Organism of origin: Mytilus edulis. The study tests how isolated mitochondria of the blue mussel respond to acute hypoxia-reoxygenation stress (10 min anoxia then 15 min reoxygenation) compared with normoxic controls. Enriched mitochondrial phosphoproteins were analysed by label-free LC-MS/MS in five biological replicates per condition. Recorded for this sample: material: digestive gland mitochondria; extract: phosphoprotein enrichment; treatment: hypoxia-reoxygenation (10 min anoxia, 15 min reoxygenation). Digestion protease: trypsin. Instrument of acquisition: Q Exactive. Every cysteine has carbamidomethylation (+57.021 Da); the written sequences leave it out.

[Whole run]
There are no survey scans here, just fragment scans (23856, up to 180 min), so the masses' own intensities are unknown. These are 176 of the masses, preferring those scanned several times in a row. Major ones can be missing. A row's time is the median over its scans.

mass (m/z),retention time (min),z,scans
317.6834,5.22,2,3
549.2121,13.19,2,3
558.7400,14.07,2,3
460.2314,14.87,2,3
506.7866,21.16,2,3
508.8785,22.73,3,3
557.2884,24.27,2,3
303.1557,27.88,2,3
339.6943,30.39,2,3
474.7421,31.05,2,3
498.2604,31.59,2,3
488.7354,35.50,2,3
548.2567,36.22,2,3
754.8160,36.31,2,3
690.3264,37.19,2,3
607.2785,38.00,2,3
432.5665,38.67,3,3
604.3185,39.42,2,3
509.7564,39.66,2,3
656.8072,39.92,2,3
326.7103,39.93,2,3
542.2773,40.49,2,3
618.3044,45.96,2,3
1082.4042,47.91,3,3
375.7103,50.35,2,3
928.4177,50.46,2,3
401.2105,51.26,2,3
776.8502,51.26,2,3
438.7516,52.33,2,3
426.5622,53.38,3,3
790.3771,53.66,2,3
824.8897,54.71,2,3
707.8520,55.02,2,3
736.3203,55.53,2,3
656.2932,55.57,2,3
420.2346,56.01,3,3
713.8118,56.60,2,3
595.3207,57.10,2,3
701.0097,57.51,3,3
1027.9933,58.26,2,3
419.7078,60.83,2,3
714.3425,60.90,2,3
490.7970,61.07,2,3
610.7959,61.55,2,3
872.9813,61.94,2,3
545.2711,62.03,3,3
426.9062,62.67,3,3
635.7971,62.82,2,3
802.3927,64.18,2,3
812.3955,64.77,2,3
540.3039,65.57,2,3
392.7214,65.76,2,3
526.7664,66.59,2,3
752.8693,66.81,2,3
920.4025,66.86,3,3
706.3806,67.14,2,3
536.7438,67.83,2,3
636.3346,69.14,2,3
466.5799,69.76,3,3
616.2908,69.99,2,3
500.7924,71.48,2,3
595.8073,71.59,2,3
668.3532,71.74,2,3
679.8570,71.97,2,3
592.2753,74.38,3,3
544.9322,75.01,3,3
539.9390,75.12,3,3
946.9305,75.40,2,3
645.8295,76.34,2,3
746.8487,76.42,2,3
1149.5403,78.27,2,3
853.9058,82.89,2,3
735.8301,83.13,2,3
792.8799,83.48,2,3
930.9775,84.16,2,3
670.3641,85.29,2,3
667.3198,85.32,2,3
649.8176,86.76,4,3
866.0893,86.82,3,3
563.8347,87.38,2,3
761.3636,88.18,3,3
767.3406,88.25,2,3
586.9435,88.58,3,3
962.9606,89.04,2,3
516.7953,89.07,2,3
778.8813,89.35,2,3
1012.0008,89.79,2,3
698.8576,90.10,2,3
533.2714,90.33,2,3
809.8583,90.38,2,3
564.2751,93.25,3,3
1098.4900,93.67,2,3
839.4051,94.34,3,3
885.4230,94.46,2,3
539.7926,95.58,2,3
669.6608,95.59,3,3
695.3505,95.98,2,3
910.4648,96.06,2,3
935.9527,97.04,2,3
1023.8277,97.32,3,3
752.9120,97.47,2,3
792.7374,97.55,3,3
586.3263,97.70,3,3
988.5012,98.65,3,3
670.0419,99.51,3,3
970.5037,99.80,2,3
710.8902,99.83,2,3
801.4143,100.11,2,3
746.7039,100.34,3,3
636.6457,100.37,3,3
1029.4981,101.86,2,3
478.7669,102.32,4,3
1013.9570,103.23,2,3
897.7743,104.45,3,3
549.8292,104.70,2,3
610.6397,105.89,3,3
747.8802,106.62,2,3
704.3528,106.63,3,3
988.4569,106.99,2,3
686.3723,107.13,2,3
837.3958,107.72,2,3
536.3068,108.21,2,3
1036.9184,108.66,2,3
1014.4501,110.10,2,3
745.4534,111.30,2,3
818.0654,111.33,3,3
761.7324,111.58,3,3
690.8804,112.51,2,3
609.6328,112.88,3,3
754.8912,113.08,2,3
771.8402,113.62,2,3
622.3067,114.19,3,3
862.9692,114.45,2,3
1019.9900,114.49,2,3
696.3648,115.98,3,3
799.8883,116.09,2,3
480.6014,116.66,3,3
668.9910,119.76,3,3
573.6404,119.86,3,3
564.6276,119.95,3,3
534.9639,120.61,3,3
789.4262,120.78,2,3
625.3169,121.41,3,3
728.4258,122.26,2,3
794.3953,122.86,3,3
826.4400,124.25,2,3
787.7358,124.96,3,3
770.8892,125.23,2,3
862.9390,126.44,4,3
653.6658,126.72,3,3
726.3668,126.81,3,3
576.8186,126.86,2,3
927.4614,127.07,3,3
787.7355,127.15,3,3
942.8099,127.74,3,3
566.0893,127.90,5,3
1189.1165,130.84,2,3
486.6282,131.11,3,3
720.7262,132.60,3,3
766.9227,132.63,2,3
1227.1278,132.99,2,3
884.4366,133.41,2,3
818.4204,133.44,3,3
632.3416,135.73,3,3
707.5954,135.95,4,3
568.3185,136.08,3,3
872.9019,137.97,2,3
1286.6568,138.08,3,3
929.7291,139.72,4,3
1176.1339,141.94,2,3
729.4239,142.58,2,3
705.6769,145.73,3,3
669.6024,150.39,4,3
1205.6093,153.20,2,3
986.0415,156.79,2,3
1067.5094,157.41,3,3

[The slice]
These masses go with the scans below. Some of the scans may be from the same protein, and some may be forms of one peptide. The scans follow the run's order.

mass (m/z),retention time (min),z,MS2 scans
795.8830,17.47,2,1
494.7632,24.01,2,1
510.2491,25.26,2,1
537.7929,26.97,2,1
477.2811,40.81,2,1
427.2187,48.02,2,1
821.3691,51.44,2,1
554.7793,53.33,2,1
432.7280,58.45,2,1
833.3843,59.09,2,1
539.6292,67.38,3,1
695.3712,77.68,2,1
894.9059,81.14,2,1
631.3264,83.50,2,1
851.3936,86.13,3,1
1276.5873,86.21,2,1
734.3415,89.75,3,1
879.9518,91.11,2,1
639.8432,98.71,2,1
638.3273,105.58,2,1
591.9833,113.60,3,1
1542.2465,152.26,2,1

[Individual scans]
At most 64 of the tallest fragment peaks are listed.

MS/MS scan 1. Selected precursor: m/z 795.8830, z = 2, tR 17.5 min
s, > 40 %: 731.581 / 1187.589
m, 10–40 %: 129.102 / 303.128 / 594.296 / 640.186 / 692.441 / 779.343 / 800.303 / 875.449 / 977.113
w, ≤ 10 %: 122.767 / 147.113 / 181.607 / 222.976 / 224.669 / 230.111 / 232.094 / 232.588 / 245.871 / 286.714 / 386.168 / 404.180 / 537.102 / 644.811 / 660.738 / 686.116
Rank 1: SSGATPSQENEDLKK
Est. probability: 0.90
From: RRBP1 (MEDL_53555, A0A8S3U509)
Annotated peaks: 147.113 (y1); 875.449 (y7); 1187.589 (y10); 594.296 (y10^2+); 644.811 (y11^2+); 232.094 (b3); 303.128 (b4); 404.180 (b5); 129.102 (y1-H2O); 386.168 (b5-H2O); 230.111 (int GAT)

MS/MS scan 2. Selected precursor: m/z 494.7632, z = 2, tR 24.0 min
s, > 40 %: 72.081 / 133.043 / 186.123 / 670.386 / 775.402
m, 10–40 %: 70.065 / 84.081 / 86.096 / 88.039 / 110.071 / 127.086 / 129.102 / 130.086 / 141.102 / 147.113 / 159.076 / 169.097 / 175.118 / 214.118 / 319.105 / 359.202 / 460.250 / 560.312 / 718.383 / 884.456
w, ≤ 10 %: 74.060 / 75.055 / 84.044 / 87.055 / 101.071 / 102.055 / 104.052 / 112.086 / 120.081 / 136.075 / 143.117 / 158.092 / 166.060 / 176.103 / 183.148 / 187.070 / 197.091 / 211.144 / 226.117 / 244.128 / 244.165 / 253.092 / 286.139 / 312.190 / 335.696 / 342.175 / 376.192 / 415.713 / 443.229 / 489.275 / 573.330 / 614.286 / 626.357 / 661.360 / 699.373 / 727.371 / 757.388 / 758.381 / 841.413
Rank 1: NVGGTALSNR
Est. probability: 0.99
From: N-acetyltransferase domain-containing protein (MEDL_9065, A0A8S3QDC0)
Annotated peaks: 175.118 (y1); 376.192 (y3); 489.275 (y4); 560.312 (y5); 661.360 (y6); 718.383 (y7); 775.402 (y8); 214.118 (b2); 158.092 (y1-NH3); 757.388 (y8-H2O); 758.381 (y8-NH3); 197.091 (b2-NH3); 87.055 (a1); 186.123 (a2); 159.076 (int GT); 72.081 (imm V); 74.060 (imm T); 86.096 (imm L/I); 112.086 (imm R-NH3)

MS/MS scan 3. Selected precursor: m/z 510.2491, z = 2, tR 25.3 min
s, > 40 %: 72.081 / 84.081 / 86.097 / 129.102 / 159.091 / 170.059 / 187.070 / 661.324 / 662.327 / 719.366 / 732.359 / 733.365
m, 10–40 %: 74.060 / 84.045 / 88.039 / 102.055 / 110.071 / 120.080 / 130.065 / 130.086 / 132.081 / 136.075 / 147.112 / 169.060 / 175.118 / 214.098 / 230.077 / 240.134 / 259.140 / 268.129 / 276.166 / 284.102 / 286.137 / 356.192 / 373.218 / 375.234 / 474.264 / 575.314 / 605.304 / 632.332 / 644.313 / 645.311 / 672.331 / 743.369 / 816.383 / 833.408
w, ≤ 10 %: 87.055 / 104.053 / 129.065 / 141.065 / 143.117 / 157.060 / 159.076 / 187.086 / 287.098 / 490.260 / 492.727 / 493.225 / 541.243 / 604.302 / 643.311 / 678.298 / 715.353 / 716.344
Rank 1: WNSGTTPTR
Est. probability: 0.99
From: Uncharacterized protein (MEDL_39084, A0A8S3T554)
Annotated peaks: 175.118 (y1); 276.166 (y2); 373.218 (y3); 474.264 (y4); 575.314 (y5); 632.332 (y6); 719.366 (y7); 833.408 (y8); 259.140 (y2-NH3); 356.192 (y3-NH3); 816.383 (y8-NH3); 284.102 (b2-NH3); 74.060 (imm T); 87.055 (imm N); 159.091 (imm W)

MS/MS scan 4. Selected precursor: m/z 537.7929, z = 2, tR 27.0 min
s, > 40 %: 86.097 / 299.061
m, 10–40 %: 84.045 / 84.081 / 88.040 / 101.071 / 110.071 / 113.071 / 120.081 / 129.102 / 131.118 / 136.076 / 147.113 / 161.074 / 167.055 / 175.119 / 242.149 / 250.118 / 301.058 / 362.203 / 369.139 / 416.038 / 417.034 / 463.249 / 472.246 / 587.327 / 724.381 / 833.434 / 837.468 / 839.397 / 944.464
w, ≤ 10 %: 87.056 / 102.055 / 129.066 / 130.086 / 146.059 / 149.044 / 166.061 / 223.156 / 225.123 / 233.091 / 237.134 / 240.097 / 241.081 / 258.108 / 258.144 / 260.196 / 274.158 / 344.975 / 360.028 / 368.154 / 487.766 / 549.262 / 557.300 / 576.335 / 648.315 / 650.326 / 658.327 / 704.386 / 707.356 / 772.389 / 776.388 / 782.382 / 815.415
Rank 1: IQEQLTSQK
Est. probability: 0.99
From: RRBP1 (MEDL_53555, A0A8S3U509)
Annotated peaks: 147.113 (y1); 362.203 (y3); 463.249 (y4); 576.335 (y5); 704.386 (y6); 833.434 (y7); 242.149 (b2); 129.102 (y1-H2O); 130.086 (y1-NH3); 258.144 (y2-NH3); 815.415 (y7-H2O); 944.464 (y8-NH3); 472.246 (y8-H2O^2+); 225.123 (b2-NH3); 84.045 (imm E-H2O); 84.081 (imm K-NH3); 86.097 (imm L/I); 101.071 (imm Q); 102.055 (imm E)

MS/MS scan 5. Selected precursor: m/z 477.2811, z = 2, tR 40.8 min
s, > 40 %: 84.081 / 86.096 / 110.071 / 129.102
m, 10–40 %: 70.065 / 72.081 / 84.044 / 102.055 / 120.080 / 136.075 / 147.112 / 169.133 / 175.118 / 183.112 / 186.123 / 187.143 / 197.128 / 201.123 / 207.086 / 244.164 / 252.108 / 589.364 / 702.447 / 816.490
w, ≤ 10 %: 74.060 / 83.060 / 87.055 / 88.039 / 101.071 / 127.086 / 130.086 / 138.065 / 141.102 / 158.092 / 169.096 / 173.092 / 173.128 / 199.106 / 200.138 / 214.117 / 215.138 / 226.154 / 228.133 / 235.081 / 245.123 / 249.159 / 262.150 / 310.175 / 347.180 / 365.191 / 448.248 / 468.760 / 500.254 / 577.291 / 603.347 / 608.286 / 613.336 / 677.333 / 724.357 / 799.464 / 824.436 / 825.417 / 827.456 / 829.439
Rank 1: HNLITISR
Est. probability: 0.99
From: TLN (MEDL_3170, A0A8S3PVA1)
Annotated peaks: 175.118 (y1); 262.150 (y2); 589.364 (y5); 702.447 (y6); 816.490 (y7); 252.108 (b2); 365.191 (b3); 158.092 (y1-NH3); 245.123 (y2-NH3); 799.464 (y7-NH3); 235.081 (b2-NH3); 347.180 (b3-H2O); 468.760 (parent-NH3^2+); 74.060 (imm T); 86.096 (imm L/I); 87.055 (imm N); 110.071 (imm H)

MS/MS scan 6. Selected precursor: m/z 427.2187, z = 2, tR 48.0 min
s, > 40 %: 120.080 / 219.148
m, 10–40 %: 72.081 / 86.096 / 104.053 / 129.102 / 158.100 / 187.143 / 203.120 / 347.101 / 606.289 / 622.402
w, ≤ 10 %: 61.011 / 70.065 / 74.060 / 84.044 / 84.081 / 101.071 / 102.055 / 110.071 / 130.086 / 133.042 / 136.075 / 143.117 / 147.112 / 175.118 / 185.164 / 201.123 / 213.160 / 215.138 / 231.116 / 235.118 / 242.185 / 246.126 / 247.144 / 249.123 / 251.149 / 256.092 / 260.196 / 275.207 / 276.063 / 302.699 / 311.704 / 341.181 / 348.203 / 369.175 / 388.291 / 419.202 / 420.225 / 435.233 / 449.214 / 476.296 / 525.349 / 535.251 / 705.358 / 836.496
Rank 1: FVADCIK picked at isotope +1
Est. probability: 0.99
From: Mitochondria-eating protein C-terminal domain-containing protein (MEDL_22146, A0A8S3RSP8)
Annotated peaks: 147.112 (y1); 260.196 (y2); 420.225 (y3); 535.251 (y4); 606.289 (y5); 705.358 (y6); 247.144 (b2); 129.102 (y1-H2O); 130.086 (y1-NH3); 242.185 (y2-H2O); 219.148 (a2); 276.063 (int DC); 347.101 (int ADC); 72.081 (imm V); 84.081 (imm K-NH3); 86.096 (imm L/I); 120.080 (imm F); 133.042 (imm C(cam))

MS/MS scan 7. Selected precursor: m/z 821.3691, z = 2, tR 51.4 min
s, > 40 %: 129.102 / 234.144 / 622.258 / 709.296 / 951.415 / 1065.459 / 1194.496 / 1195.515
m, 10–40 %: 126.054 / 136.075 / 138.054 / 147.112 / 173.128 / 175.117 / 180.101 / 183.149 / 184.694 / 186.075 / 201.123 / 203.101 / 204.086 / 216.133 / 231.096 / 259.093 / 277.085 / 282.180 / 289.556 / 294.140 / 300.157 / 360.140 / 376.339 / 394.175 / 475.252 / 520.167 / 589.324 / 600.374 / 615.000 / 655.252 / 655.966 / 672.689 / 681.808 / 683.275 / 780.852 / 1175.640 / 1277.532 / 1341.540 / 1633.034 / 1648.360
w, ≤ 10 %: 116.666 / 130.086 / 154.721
Rank 1: VSIM[+15.9949]ENELSNNCSK picked at isotope +1
Est. probability: 0.99
From: RRBP1 (MEDL_53555, A0A8S3U509)
Annotated peaks: 147.112 (y1); 234.144 (y2); 394.175 (y3); 622.258 (y5); 709.296 (y6); 951.415 (y8); 1065.459 (y9); 1194.496 (y10); 1341.540 (y11); 129.102 (y1-H2O); 130.086 (y1-NH3); 216.133 (y2-H2O); 1277.532 (y11-CH4SO); 282.180 (b3-H2O); 173.128 (int SI-CO); 201.123 (int SI); 277.085 (int M[+15.9949]E); 520.167 (int M[+15.9949]ENE)

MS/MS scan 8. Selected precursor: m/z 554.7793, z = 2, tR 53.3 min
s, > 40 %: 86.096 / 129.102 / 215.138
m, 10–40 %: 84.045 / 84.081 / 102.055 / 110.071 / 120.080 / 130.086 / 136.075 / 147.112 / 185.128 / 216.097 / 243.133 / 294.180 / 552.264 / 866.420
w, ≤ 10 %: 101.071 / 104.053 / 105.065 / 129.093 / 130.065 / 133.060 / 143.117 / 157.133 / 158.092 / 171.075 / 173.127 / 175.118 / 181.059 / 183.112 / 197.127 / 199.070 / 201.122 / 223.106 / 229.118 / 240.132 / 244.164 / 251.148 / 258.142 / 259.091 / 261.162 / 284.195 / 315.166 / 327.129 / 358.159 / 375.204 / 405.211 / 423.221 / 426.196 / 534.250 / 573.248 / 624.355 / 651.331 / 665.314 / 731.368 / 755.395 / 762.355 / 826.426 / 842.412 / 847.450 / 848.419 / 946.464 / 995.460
Rank 1: LESQVEEFK
Est. probability: 0.99
From: RRBP1 (MEDL_53555, A0A8S3U509)
Annotated peaks: 147.112 (y1); 294.180 (y2); 423.221 (y3); 552.264 (y4); 651.331 (y5); 866.420 (y7); 995.460 (y8); 243.133 (b2); 129.102 (y1-H2O); 130.086 (y1-NH3); 405.211 (y3-H2O); 534.250 (y4-H2O); 215.138 (a2); 201.122 (int VE-CO); 216.097 (int SQ); 229.118 (int VE); 259.091 (int EE); 315.166 (int SQV); 358.159 (int VEE); 84.045 (imm E-H2O); 84.081 (imm K-NH3); 86.096 (imm L/I); 101.071 (imm Q); 102.055 (imm E); 120.080 (imm F)

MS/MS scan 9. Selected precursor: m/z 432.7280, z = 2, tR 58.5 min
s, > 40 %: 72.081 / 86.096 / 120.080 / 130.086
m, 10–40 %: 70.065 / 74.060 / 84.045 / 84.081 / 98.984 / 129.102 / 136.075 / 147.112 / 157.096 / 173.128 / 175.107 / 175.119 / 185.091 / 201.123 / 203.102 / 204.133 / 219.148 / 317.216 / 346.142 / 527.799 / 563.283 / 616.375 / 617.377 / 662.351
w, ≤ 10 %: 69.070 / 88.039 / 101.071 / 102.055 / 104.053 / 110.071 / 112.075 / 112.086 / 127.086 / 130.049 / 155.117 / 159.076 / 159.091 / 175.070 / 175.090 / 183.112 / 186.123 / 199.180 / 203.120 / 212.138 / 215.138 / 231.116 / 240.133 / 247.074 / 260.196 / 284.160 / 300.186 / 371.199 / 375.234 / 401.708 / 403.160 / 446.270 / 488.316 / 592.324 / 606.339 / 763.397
Rank 1: TTVMDLGK
Est. probability: 0.95
From: TLN (MEDL_3170, A0A8S3PVA1)
Annotated peaks: 147.112 (y1); 204.133 (y2); 317.216 (y3); 563.283 (y5); 662.351 (y6); 763.397 (y7); 203.102 (b2); 129.102 (y1-H2O); 130.086 (y1-NH3); 186.123 (y2-H2O); 185.091 (b2-H2O); 284.160 (b3-H2O); 74.060 (a1); 175.107 (a2); 173.128 (int TV-CO); 183.112 (int TV-H2O); 201.123 (int TV); 203.120 (int VM-CO); 231.116 (int VM); 247.074 (int MD); 346.142 (int VMD); 72.081 (imm V); 84.081 (imm K-NH3); 86.096 (imm L/I); 88.039 (imm D); 104.053 (imm M)

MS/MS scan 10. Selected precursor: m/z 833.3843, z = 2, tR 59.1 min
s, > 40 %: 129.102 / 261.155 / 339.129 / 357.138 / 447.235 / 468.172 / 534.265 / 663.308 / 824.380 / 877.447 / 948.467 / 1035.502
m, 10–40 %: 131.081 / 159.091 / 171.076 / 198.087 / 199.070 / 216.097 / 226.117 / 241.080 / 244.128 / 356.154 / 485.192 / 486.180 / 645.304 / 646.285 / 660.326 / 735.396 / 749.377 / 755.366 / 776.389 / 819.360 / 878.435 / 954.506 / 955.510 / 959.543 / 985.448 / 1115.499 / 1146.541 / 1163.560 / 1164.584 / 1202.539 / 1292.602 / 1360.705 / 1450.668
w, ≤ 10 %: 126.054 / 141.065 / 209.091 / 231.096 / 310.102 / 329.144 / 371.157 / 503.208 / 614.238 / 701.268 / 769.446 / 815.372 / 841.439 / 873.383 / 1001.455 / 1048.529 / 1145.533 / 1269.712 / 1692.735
Rank 1: QSGTEQSATIESWNK
Est. probability: 0.90
From: RRBP1 (MEDL_53555, A0A8S3U509)
Annotated peaks: 261.155 (y2); 447.235 (y3); 534.265 (y4); 663.308 (y5); 776.389 (y6); 877.447 (y7); 948.467 (y8); 1035.502 (y9); 1163.560 (y10); 1292.602 (y11); 1450.668 (y13); 216.097 (b2); 503.208 (b5); 129.102 (y1-H2O); 244.128 (y2-NH3); 645.304 (y5-H2O); 646.285 (y5-NH3); 1146.541 (y10-NH3); 198.087 (b2-H2O); 199.070 (b2-NH3); 356.154 (b4-H2O); 357.138 (b4-NH3); 485.192 (b5-H2O); 486.180 (b5-NH3); 614.238 (b6-NH3); 701.268 (b7-NH3); 985.448 (b10-H2O); 1115.499 (b11-NH3); 824.380 (parent-H2O^2+); 231.096 (int TE); 159.091 (imm W)

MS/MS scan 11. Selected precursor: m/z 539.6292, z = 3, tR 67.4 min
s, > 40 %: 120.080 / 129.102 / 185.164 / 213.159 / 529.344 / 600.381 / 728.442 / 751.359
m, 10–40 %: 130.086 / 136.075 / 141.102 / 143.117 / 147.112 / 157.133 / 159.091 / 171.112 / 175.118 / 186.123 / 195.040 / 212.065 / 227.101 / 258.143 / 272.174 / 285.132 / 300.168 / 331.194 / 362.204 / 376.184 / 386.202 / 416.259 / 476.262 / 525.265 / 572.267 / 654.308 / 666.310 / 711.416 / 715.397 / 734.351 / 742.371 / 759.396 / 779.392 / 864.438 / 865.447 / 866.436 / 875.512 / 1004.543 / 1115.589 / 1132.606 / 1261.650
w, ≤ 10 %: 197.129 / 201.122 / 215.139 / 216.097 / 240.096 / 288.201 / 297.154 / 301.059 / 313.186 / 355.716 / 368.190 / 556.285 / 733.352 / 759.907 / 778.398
Rank 1: VAGKEQEFQALQLR
Est. probability: 0.99
From: RRBP1 (MEDL_53555, A0A8S3U509)
Annotated peaks: 175.118 (y1); 288.201 (y2); 416.259 (y3); 529.344 (y4); 600.381 (y5); 728.442 (y6); 875.512 (y7); 1004.543 (y8); 1132.606 (y9); 1261.650 (y10); 171.112 (b2); 742.371 (b7); 711.416 (y6-NH3); 1115.589 (y9-NH3); 143.117 (a2); 313.186 (int QAL); 368.190 (int KEQ-H2O); 386.202 (int KEQ); 120.080 (imm F)

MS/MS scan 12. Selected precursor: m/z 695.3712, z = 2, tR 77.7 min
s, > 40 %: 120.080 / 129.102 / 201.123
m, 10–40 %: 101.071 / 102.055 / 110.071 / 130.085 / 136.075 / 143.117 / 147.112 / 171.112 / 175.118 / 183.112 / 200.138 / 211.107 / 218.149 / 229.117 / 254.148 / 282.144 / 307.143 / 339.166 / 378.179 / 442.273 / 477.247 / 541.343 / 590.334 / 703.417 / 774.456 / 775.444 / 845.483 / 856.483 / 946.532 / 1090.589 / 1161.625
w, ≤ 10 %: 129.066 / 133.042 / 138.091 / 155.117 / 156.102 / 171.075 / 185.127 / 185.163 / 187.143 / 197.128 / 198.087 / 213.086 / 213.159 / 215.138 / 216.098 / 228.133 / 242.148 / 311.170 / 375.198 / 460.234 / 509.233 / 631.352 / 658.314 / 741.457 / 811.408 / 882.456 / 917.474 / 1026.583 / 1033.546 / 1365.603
Rank 1: EVAGSTAALLVACK
Est. probability: 0.99
From: TLN (MEDL_3170, A0A8S3PVA1)
Annotated peaks: 147.112 (y1); 307.143 (y2); 378.179 (y3); 477.247 (y4); 590.334 (y5); 703.417 (y6); 774.456 (y7); 845.483 (y8); 946.532 (y9); 1090.589 (y11); 1161.625 (y12); 229.117 (b2); 129.102 (y1-H2O); 130.085 (y1-NH3); 211.107 (b2-H2O); 282.144 (b3-H2O); 339.166 (b4-H2O); 102.055 (a1); 201.123 (a2); 101.071 (int AG-CO); 129.066 (int AG); 143.117 (int VA-CO); 171.112 (int VA); 185.127 (int AL); 185.163 (int LV-CO); 198.087 (int AGS-H2O); 213.159 (int LV); 216.098 (int AGS); 228.133 (int VAG); 133.042 (imm C(cam))

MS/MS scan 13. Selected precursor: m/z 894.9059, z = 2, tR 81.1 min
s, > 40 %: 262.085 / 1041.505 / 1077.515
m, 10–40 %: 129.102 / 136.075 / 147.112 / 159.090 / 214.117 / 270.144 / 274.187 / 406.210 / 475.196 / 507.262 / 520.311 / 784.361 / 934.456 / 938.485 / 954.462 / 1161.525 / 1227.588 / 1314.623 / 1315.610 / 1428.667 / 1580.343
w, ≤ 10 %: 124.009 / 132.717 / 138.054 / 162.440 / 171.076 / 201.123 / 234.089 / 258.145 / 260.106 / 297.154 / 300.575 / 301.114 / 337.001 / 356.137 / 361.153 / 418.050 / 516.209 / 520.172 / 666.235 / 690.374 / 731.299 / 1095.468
Rank 1: TCVNSWSGIYNTCVK
Est. probability: 0.99
From: Caveolin (MEDL_28553, A0A8S3S2I4)
Annotated peaks: 147.112 (y1); 406.210 (y3); 507.262 (y4); 784.361 (y6); 954.462 (y8); 1041.505 (y9); 1227.588 (y10); 1314.623 (y11); 1428.667 (y12); 262.085 (b2); 361.153 (b3); 475.196 (b4); 129.102 (y1-H2O); 234.089 (a2); 214.117 (int VN); 258.145 (int SGI); 260.106 (int CV); 136.075 (imm Y); 159.090 (imm W)

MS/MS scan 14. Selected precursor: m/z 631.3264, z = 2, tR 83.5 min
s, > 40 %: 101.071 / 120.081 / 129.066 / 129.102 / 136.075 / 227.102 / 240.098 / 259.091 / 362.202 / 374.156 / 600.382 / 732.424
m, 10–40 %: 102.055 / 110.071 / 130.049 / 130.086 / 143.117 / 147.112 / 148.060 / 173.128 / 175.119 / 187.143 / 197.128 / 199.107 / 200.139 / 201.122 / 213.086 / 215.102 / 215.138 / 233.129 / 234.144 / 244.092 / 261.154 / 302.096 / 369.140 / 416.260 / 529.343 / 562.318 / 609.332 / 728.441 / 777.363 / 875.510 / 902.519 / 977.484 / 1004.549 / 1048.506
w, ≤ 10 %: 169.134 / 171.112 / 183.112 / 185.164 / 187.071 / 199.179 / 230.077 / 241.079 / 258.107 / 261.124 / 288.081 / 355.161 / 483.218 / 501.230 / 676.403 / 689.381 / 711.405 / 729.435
Against scan 11, this peptide measures about 355.23 Da lighter. Recurring here: scan 11's y1, y3, y4, y5, y6, y7 and y8.
Rank 1: EQEFQALQLR
Est. probability: 0.90
From: RRBP1 (MEDL_53555, A0A8S3U509)
Annotated peaks: 175.119 (y1); 416.260 (y3); 529.343 (y4); 600.382 (y5); 728.441 (y6); 875.510 (y7); 1004.549 (y8); 258.107 (b2); 711.405 (y6-NH3); 240.098 (b2-H2O); 241.079 (b2-NH3); 369.140 (b3-H2O); 102.055 (a1); 101.071 (imm Q); 120.081 (imm F)

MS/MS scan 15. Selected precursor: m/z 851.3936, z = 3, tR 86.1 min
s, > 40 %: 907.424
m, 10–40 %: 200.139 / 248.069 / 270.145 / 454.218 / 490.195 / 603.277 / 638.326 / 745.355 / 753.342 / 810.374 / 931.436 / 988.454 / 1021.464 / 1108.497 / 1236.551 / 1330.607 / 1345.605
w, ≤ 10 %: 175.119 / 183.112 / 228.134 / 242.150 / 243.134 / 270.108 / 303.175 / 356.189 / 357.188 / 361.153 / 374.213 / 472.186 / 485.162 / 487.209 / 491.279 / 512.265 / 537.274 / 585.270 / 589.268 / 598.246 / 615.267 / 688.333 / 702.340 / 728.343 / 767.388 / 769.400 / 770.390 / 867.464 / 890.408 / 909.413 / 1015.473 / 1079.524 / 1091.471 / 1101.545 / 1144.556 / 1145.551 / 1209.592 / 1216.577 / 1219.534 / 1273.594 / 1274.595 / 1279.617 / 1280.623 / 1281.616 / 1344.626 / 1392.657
Rank 1: SCIELVQDSGNLQSNPGDTYAQR
Est. probability: 0.99
From: TLN (MEDL_3170, A0A8S3PVA1)
Annotated peaks: 175.119 (y1); 303.175 (y2); 374.213 (y3); 537.274 (y4); 638.326 (y5); 753.342 (y6); 810.374 (y7); 907.424 (y8); 454.218 (y8^2+); 1021.464 (y9); 1108.497 (y10); 1236.551 (y11); 248.069 (b2); 361.153 (b3); 490.195 (b4); 603.277 (b5); 702.340 (b6); 357.188 (y3-NH3); 890.408 (y8-NH3); 1091.471 (y10-NH3); 1219.534 (y11-NH3); 472.186 (b4-H2O); 585.270 (b5-H2O); 200.139 (int VQ-CO); 228.134 (int VQ); 242.150 (int LQ); 243.134 (int IE); 270.108 (int PGD); 356.189 (int NLQ)

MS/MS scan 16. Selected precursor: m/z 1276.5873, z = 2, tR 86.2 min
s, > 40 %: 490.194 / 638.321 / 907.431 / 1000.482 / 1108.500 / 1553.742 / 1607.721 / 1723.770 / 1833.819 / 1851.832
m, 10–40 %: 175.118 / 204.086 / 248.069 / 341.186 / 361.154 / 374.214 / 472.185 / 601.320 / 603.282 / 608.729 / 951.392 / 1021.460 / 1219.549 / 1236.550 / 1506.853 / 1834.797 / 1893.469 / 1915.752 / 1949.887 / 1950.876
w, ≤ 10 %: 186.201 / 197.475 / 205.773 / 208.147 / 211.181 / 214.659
The same neutral mass as scan 15, in a different charge state and at about the same time. The peaks in common include scan 15's b5, y1, y3, y5, y8, y9, y10 and y11.
Rank 1: SCIELVQDSGNLQSNPGDTYAQR
Est. probability: 0.99
From: TLN (MEDL_3170, A0A8S3PVA1)
Annotated peaks: 175.118 (y1); 374.214 (y3); 638.321 (y5); 907.431 (y8); 1021.460 (y9); 1108.500 (y10); 1236.550 (y11); 1607.721 (y15); 1949.887 (y18); 248.069 (b2); 361.154 (b3); 490.194 (b4); 603.282 (b5); 1219.549 (y11-NH3); 1833.819 (y17-NH3); 472.185 (b4-H2O); 1950.876 (y18 iso1)

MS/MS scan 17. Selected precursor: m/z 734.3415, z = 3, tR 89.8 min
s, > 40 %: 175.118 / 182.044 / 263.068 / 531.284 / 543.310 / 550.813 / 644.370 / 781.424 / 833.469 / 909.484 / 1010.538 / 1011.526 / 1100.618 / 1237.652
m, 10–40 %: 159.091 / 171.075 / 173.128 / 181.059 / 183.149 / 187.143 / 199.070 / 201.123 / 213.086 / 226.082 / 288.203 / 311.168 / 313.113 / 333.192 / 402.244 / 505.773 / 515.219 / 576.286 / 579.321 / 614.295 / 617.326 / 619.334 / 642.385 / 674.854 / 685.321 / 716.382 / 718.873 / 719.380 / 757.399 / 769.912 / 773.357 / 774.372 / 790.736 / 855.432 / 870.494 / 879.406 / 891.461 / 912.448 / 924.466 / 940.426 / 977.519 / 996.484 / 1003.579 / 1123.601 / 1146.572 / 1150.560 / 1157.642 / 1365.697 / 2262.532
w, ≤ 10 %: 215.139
Rank 1: DM[+15.9949]NNGDTAQNLTQHIENLR picked at isotope +1
Est. probability: 0.98
From: CCDC6 (MEDL_52665, A0A8S3UD39)
Annotated peaks: 175.118 (y1); 288.203 (y2); 402.244 (y3); 531.284 (y4); 644.370 (y5); 781.424 (y6); 909.484 (y7); 1010.538 (y8); 505.773 (y8^2+); 1123.601 (y9); 1237.652 (y10); 619.334 (y10^2+); 1365.697 (y11); 718.873 (y12^2+); 855.432 (y15^2+); 912.448 (y16^2+); 263.068 (b2); 891.461 (y7-H2O); 674.854 (y11-NH3^2+); 199.070 (b2-CH4SO); 313.113 (b3-CH4SO); 187.143 (int LT-CO); 215.139 (int LT); 719.380 (y12^2+ iso1)

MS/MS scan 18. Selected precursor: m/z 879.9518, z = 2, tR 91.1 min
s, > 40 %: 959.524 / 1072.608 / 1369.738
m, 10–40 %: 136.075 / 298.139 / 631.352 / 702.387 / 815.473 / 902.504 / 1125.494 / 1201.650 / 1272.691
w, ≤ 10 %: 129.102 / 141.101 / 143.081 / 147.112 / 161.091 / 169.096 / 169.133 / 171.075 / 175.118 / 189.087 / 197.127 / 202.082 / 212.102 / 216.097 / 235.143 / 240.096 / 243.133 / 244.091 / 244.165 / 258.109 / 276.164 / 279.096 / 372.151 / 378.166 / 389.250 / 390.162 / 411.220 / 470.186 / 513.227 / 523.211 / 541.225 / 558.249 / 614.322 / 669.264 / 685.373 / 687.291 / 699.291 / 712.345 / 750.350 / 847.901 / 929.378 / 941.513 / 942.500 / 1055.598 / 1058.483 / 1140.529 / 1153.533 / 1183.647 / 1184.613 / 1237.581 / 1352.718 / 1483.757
Rank 1: STSNPAELGSLANQLTR
Est. probability: 0.99
From: TLN (MEDL_3170, A0A8S3PVA1)
Annotated peaks: 175.118 (y1); 276.164 (y2); 389.250 (y3); 631.352 (y5); 702.387 (y6); 815.473 (y7); 902.504 (y8); 959.524 (y9); 1072.608 (y10); 1201.650 (y11); 1272.691 (y12); 1369.738 (y13); 685.373 (y13^2+); 189.087 (b2); 390.162 (b4); 558.249 (b6); 687.291 (b7); 614.322 (y5-NH3); 941.513 (y9-H2O); 942.500 (y9-NH3); 1183.647 (y11-H2O); 1184.613 (y11-NH3); 1352.718 (y13-NH3); 171.075 (b2-H2O); 258.109 (b3-H2O); 372.151 (b4-H2O); 470.186 (b5-NH3); 541.225 (b6-NH3); 161.091 (a2); 141.101 (int PA-CO); 169.096 (int PA); 202.082 (int SN); 212.102 (int NP); 243.133 (int EL); 298.139 (int PAE); 411.220 (int PAEL)

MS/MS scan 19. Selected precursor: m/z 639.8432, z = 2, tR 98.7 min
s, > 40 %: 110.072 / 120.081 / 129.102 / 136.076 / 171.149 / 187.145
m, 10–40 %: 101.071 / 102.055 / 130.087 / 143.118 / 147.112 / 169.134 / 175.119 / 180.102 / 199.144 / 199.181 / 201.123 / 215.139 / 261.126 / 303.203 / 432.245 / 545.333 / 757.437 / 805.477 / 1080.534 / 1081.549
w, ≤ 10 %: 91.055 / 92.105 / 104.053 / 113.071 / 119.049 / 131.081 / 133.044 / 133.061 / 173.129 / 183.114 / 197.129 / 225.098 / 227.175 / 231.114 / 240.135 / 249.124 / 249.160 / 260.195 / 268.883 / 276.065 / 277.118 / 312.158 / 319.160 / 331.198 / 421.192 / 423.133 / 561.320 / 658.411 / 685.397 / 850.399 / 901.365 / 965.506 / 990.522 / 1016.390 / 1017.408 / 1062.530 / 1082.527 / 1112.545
Rank 1: VVDCFLLEGVK
Est. probability: 0.99
From: TBC1D24 (MEDL_20437, A0A8S3RBZ3)
Annotated peaks: 147.112 (y1); 303.203 (y3); 432.245 (y4); 545.333 (y5); 658.411 (y6); 805.477 (y7); 965.506 (y8); 1080.534 (y9); 199.144 (b2); 129.102 (y1-H2O); 130.087 (y1-NH3); 1062.530 (y9-H2O); 171.149 (a2); 421.192 (int CFL); 423.133 (int DCF); 102.055 (imm E); 120.081 (imm F); 133.044 (imm C(cam))

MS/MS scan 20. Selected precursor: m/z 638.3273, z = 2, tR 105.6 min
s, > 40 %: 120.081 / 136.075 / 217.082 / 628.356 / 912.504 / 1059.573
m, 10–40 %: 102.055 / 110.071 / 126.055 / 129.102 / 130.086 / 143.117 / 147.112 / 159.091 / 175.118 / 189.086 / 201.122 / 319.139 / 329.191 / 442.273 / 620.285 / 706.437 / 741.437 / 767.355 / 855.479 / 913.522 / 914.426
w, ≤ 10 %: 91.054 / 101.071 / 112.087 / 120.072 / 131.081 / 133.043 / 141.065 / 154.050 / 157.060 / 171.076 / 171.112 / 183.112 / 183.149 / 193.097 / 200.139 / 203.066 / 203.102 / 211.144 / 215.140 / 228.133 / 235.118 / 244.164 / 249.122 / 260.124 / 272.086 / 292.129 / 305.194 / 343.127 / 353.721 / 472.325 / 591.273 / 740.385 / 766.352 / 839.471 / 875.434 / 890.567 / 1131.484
Rank 1: SEFGNIWLGPR
Est. probability: 0.99
From: Inactive rhomboid protein 2 (MEDL_40396, A0A8S3T0R8)
Annotated peaks: 175.118 (y1); 329.191 (y3); 442.273 (y4); 628.356 (y5); 741.437 (y6); 855.479 (y7); 912.504 (y8); 1059.573 (y9); 217.082 (b2); 189.086 (a2); 143.117 (int LG-CO); 171.112 (int LG); 200.139 (int NI-CO); 228.133 (int NI); 319.139 (int FGN); 102.055 (imm E); 112.087 (imm R-NH3); 120.081 (imm F); 159.091 (imm W)

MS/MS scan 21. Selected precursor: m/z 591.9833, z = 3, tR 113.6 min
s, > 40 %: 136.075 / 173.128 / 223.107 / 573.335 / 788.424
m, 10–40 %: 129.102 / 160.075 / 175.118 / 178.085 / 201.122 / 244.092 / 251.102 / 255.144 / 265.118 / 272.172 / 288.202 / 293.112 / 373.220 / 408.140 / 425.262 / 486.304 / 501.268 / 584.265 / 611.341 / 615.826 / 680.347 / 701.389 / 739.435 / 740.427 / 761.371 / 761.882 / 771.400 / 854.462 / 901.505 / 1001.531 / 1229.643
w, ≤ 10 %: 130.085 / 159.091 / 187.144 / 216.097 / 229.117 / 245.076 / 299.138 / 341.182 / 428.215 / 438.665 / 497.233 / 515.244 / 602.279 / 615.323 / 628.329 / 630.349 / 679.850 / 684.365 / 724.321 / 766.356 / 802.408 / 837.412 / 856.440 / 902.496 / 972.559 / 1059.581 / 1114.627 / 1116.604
Rank 1: SLDQASLSAISQSLTPR
Est. probability: 0.99
From: TLN (MEDL_3170, A0A8S3PVA1)
Annotated peaks: 175.118 (y1); 272.172 (y2); 373.220 (y3); 486.304 (y4); 573.335 (y5); 701.389 (y6); 788.424 (y7); 901.505 (y8); 972.559 (y9); 1059.581 (y10); 630.349 (y12^2+); 201.122 (b2); 515.244 (b5); 602.279 (b6); 802.408 (b8); 255.144 (y2-NH3); 684.365 (y6-NH3); 771.400 (y7-NH3); 497.233 (b5-H2O); 584.265 (b6-H2O); 173.128 (a2); 216.097 (int SQ); 229.117 (int LD); 244.092 (int DQ); 428.215 (int LDQA)

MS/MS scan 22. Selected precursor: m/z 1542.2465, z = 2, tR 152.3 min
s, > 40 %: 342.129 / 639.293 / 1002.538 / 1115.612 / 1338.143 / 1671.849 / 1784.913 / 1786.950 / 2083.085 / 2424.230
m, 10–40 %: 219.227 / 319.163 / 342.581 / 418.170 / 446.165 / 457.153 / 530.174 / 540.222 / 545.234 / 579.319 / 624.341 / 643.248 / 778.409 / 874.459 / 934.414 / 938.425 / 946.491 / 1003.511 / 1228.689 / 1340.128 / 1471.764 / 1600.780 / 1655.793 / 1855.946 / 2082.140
Rank 1: GSDWVDPEDPTVIAENELLGAANSIEAAAK picked at isotope +1
Est. probability: 0.90
From: TLN (MEDL_3170, A0A8S3PVA1)
Annotated peaks: 874.459 (y9); 1002.538 (y11); 1115.612 (y12); 1228.689 (y13); 1471.764 (y15); 1671.849 (y17); 1784.913 (y18); 2082.140 (y21); 446.165 (b4); 545.234 (b5); 418.170 (a4); 342.129 (int DPE); 457.153 (int DPED); 639.293 (int PEDPTV)

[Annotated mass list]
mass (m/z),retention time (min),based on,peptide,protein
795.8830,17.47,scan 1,SSGATPSQENEDLKK,RRBP1 (A0A8S3U509)
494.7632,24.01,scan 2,NVGGTALSNR,N-acetyltransferase domain-containing protein (A0A8S3QDC0)
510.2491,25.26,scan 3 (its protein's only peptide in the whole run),WNSGTTPTR,Uncharacterized protein (A0A8S3T554) (rests on one peptide)
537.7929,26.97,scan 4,IQEQLTSQK,RRBP1 (A0A8S3U509)
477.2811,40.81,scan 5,HNLITISR,TLN (A0A8S3PVA1)
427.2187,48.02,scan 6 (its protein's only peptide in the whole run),FVADCIK picked at isotope +1,Mitochondria-eating protein C-terminal domain-containing protein (A0A8S3RSP8) (rests on one peptide)
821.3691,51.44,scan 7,VSIM[+15.9949]ENELSNNCSK picked at isotope +1,RRBP1 (A0A8S3U509)
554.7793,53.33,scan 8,LESQVEEFK,RRBP1 (A0A8S3U509)
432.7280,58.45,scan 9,TTVMDLGK,TLN (A0A8S3PVA1)
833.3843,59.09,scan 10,QSGTEQSATIESWNK,RRBP1 (A0A8S3U509)
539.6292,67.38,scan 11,VAGKEQEFQALQLR,RRBP1 (A0A8S3U509)
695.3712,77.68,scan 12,EVAGSTAALLVACK,TLN (A0A8S3PVA1)
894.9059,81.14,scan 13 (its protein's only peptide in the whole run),TCVNSWSGIYNTCVK,Caveolin (A0A8S3S2I4) (rests on one peptide)
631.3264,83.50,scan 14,EQEFQALQLR,RRBP1 (A0A8S3U509)
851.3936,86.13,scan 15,SCIELVQDSGNLQSNPGDTYAQR,TLN (A0A8S3PVA1)
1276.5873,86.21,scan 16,SCIELVQDSGNLQSNPGDTYAQR,TLN (A0A8S3PVA1)
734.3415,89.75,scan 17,DM[+15.9949]NNGDTAQNLTQHIENLR picked at isotope +1,CCDC6 (A0A8S3UD39)
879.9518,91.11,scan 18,STSNPAELGSLANQLTR,TLN (A0A8S3PVA1)
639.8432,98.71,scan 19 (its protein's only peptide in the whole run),VVDCFLLEGVK,TBC1D24 (A0A8S3RBZ3) (rests on one peptide)
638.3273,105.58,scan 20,SEFGNIWLGPR,Inactive rhomboid protein 2 (A0A8S3T0R8)
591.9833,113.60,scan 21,SLDQASLSAISQSLTPR,TLN (A0A8S3PVA1)
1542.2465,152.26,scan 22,GSDWVDPEDPTVIAENELLGAANSIEAAAK picked at isotope +1,TLN (A0A8S3PVA1)

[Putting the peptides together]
- Scans 1, 4, 7, 8, 10, 11 and 14: 7 peptides of RRBP1 (MEDL_53555, A0A8S3U509). These scans cover residues 270-284, 345-358, 424-437, 655-663, 803-811 and 973-987 of its 1020 residues.
- Scans 5, 9, 12, 15, 16, 18, 21 and 22: 7 peptides of TLN (MEDL_3170, A0A8S3PVA1). These scans cover residues 59-75, 259-275, 302-332, 667-674, 692-721 and 833-846 of its 944 residues.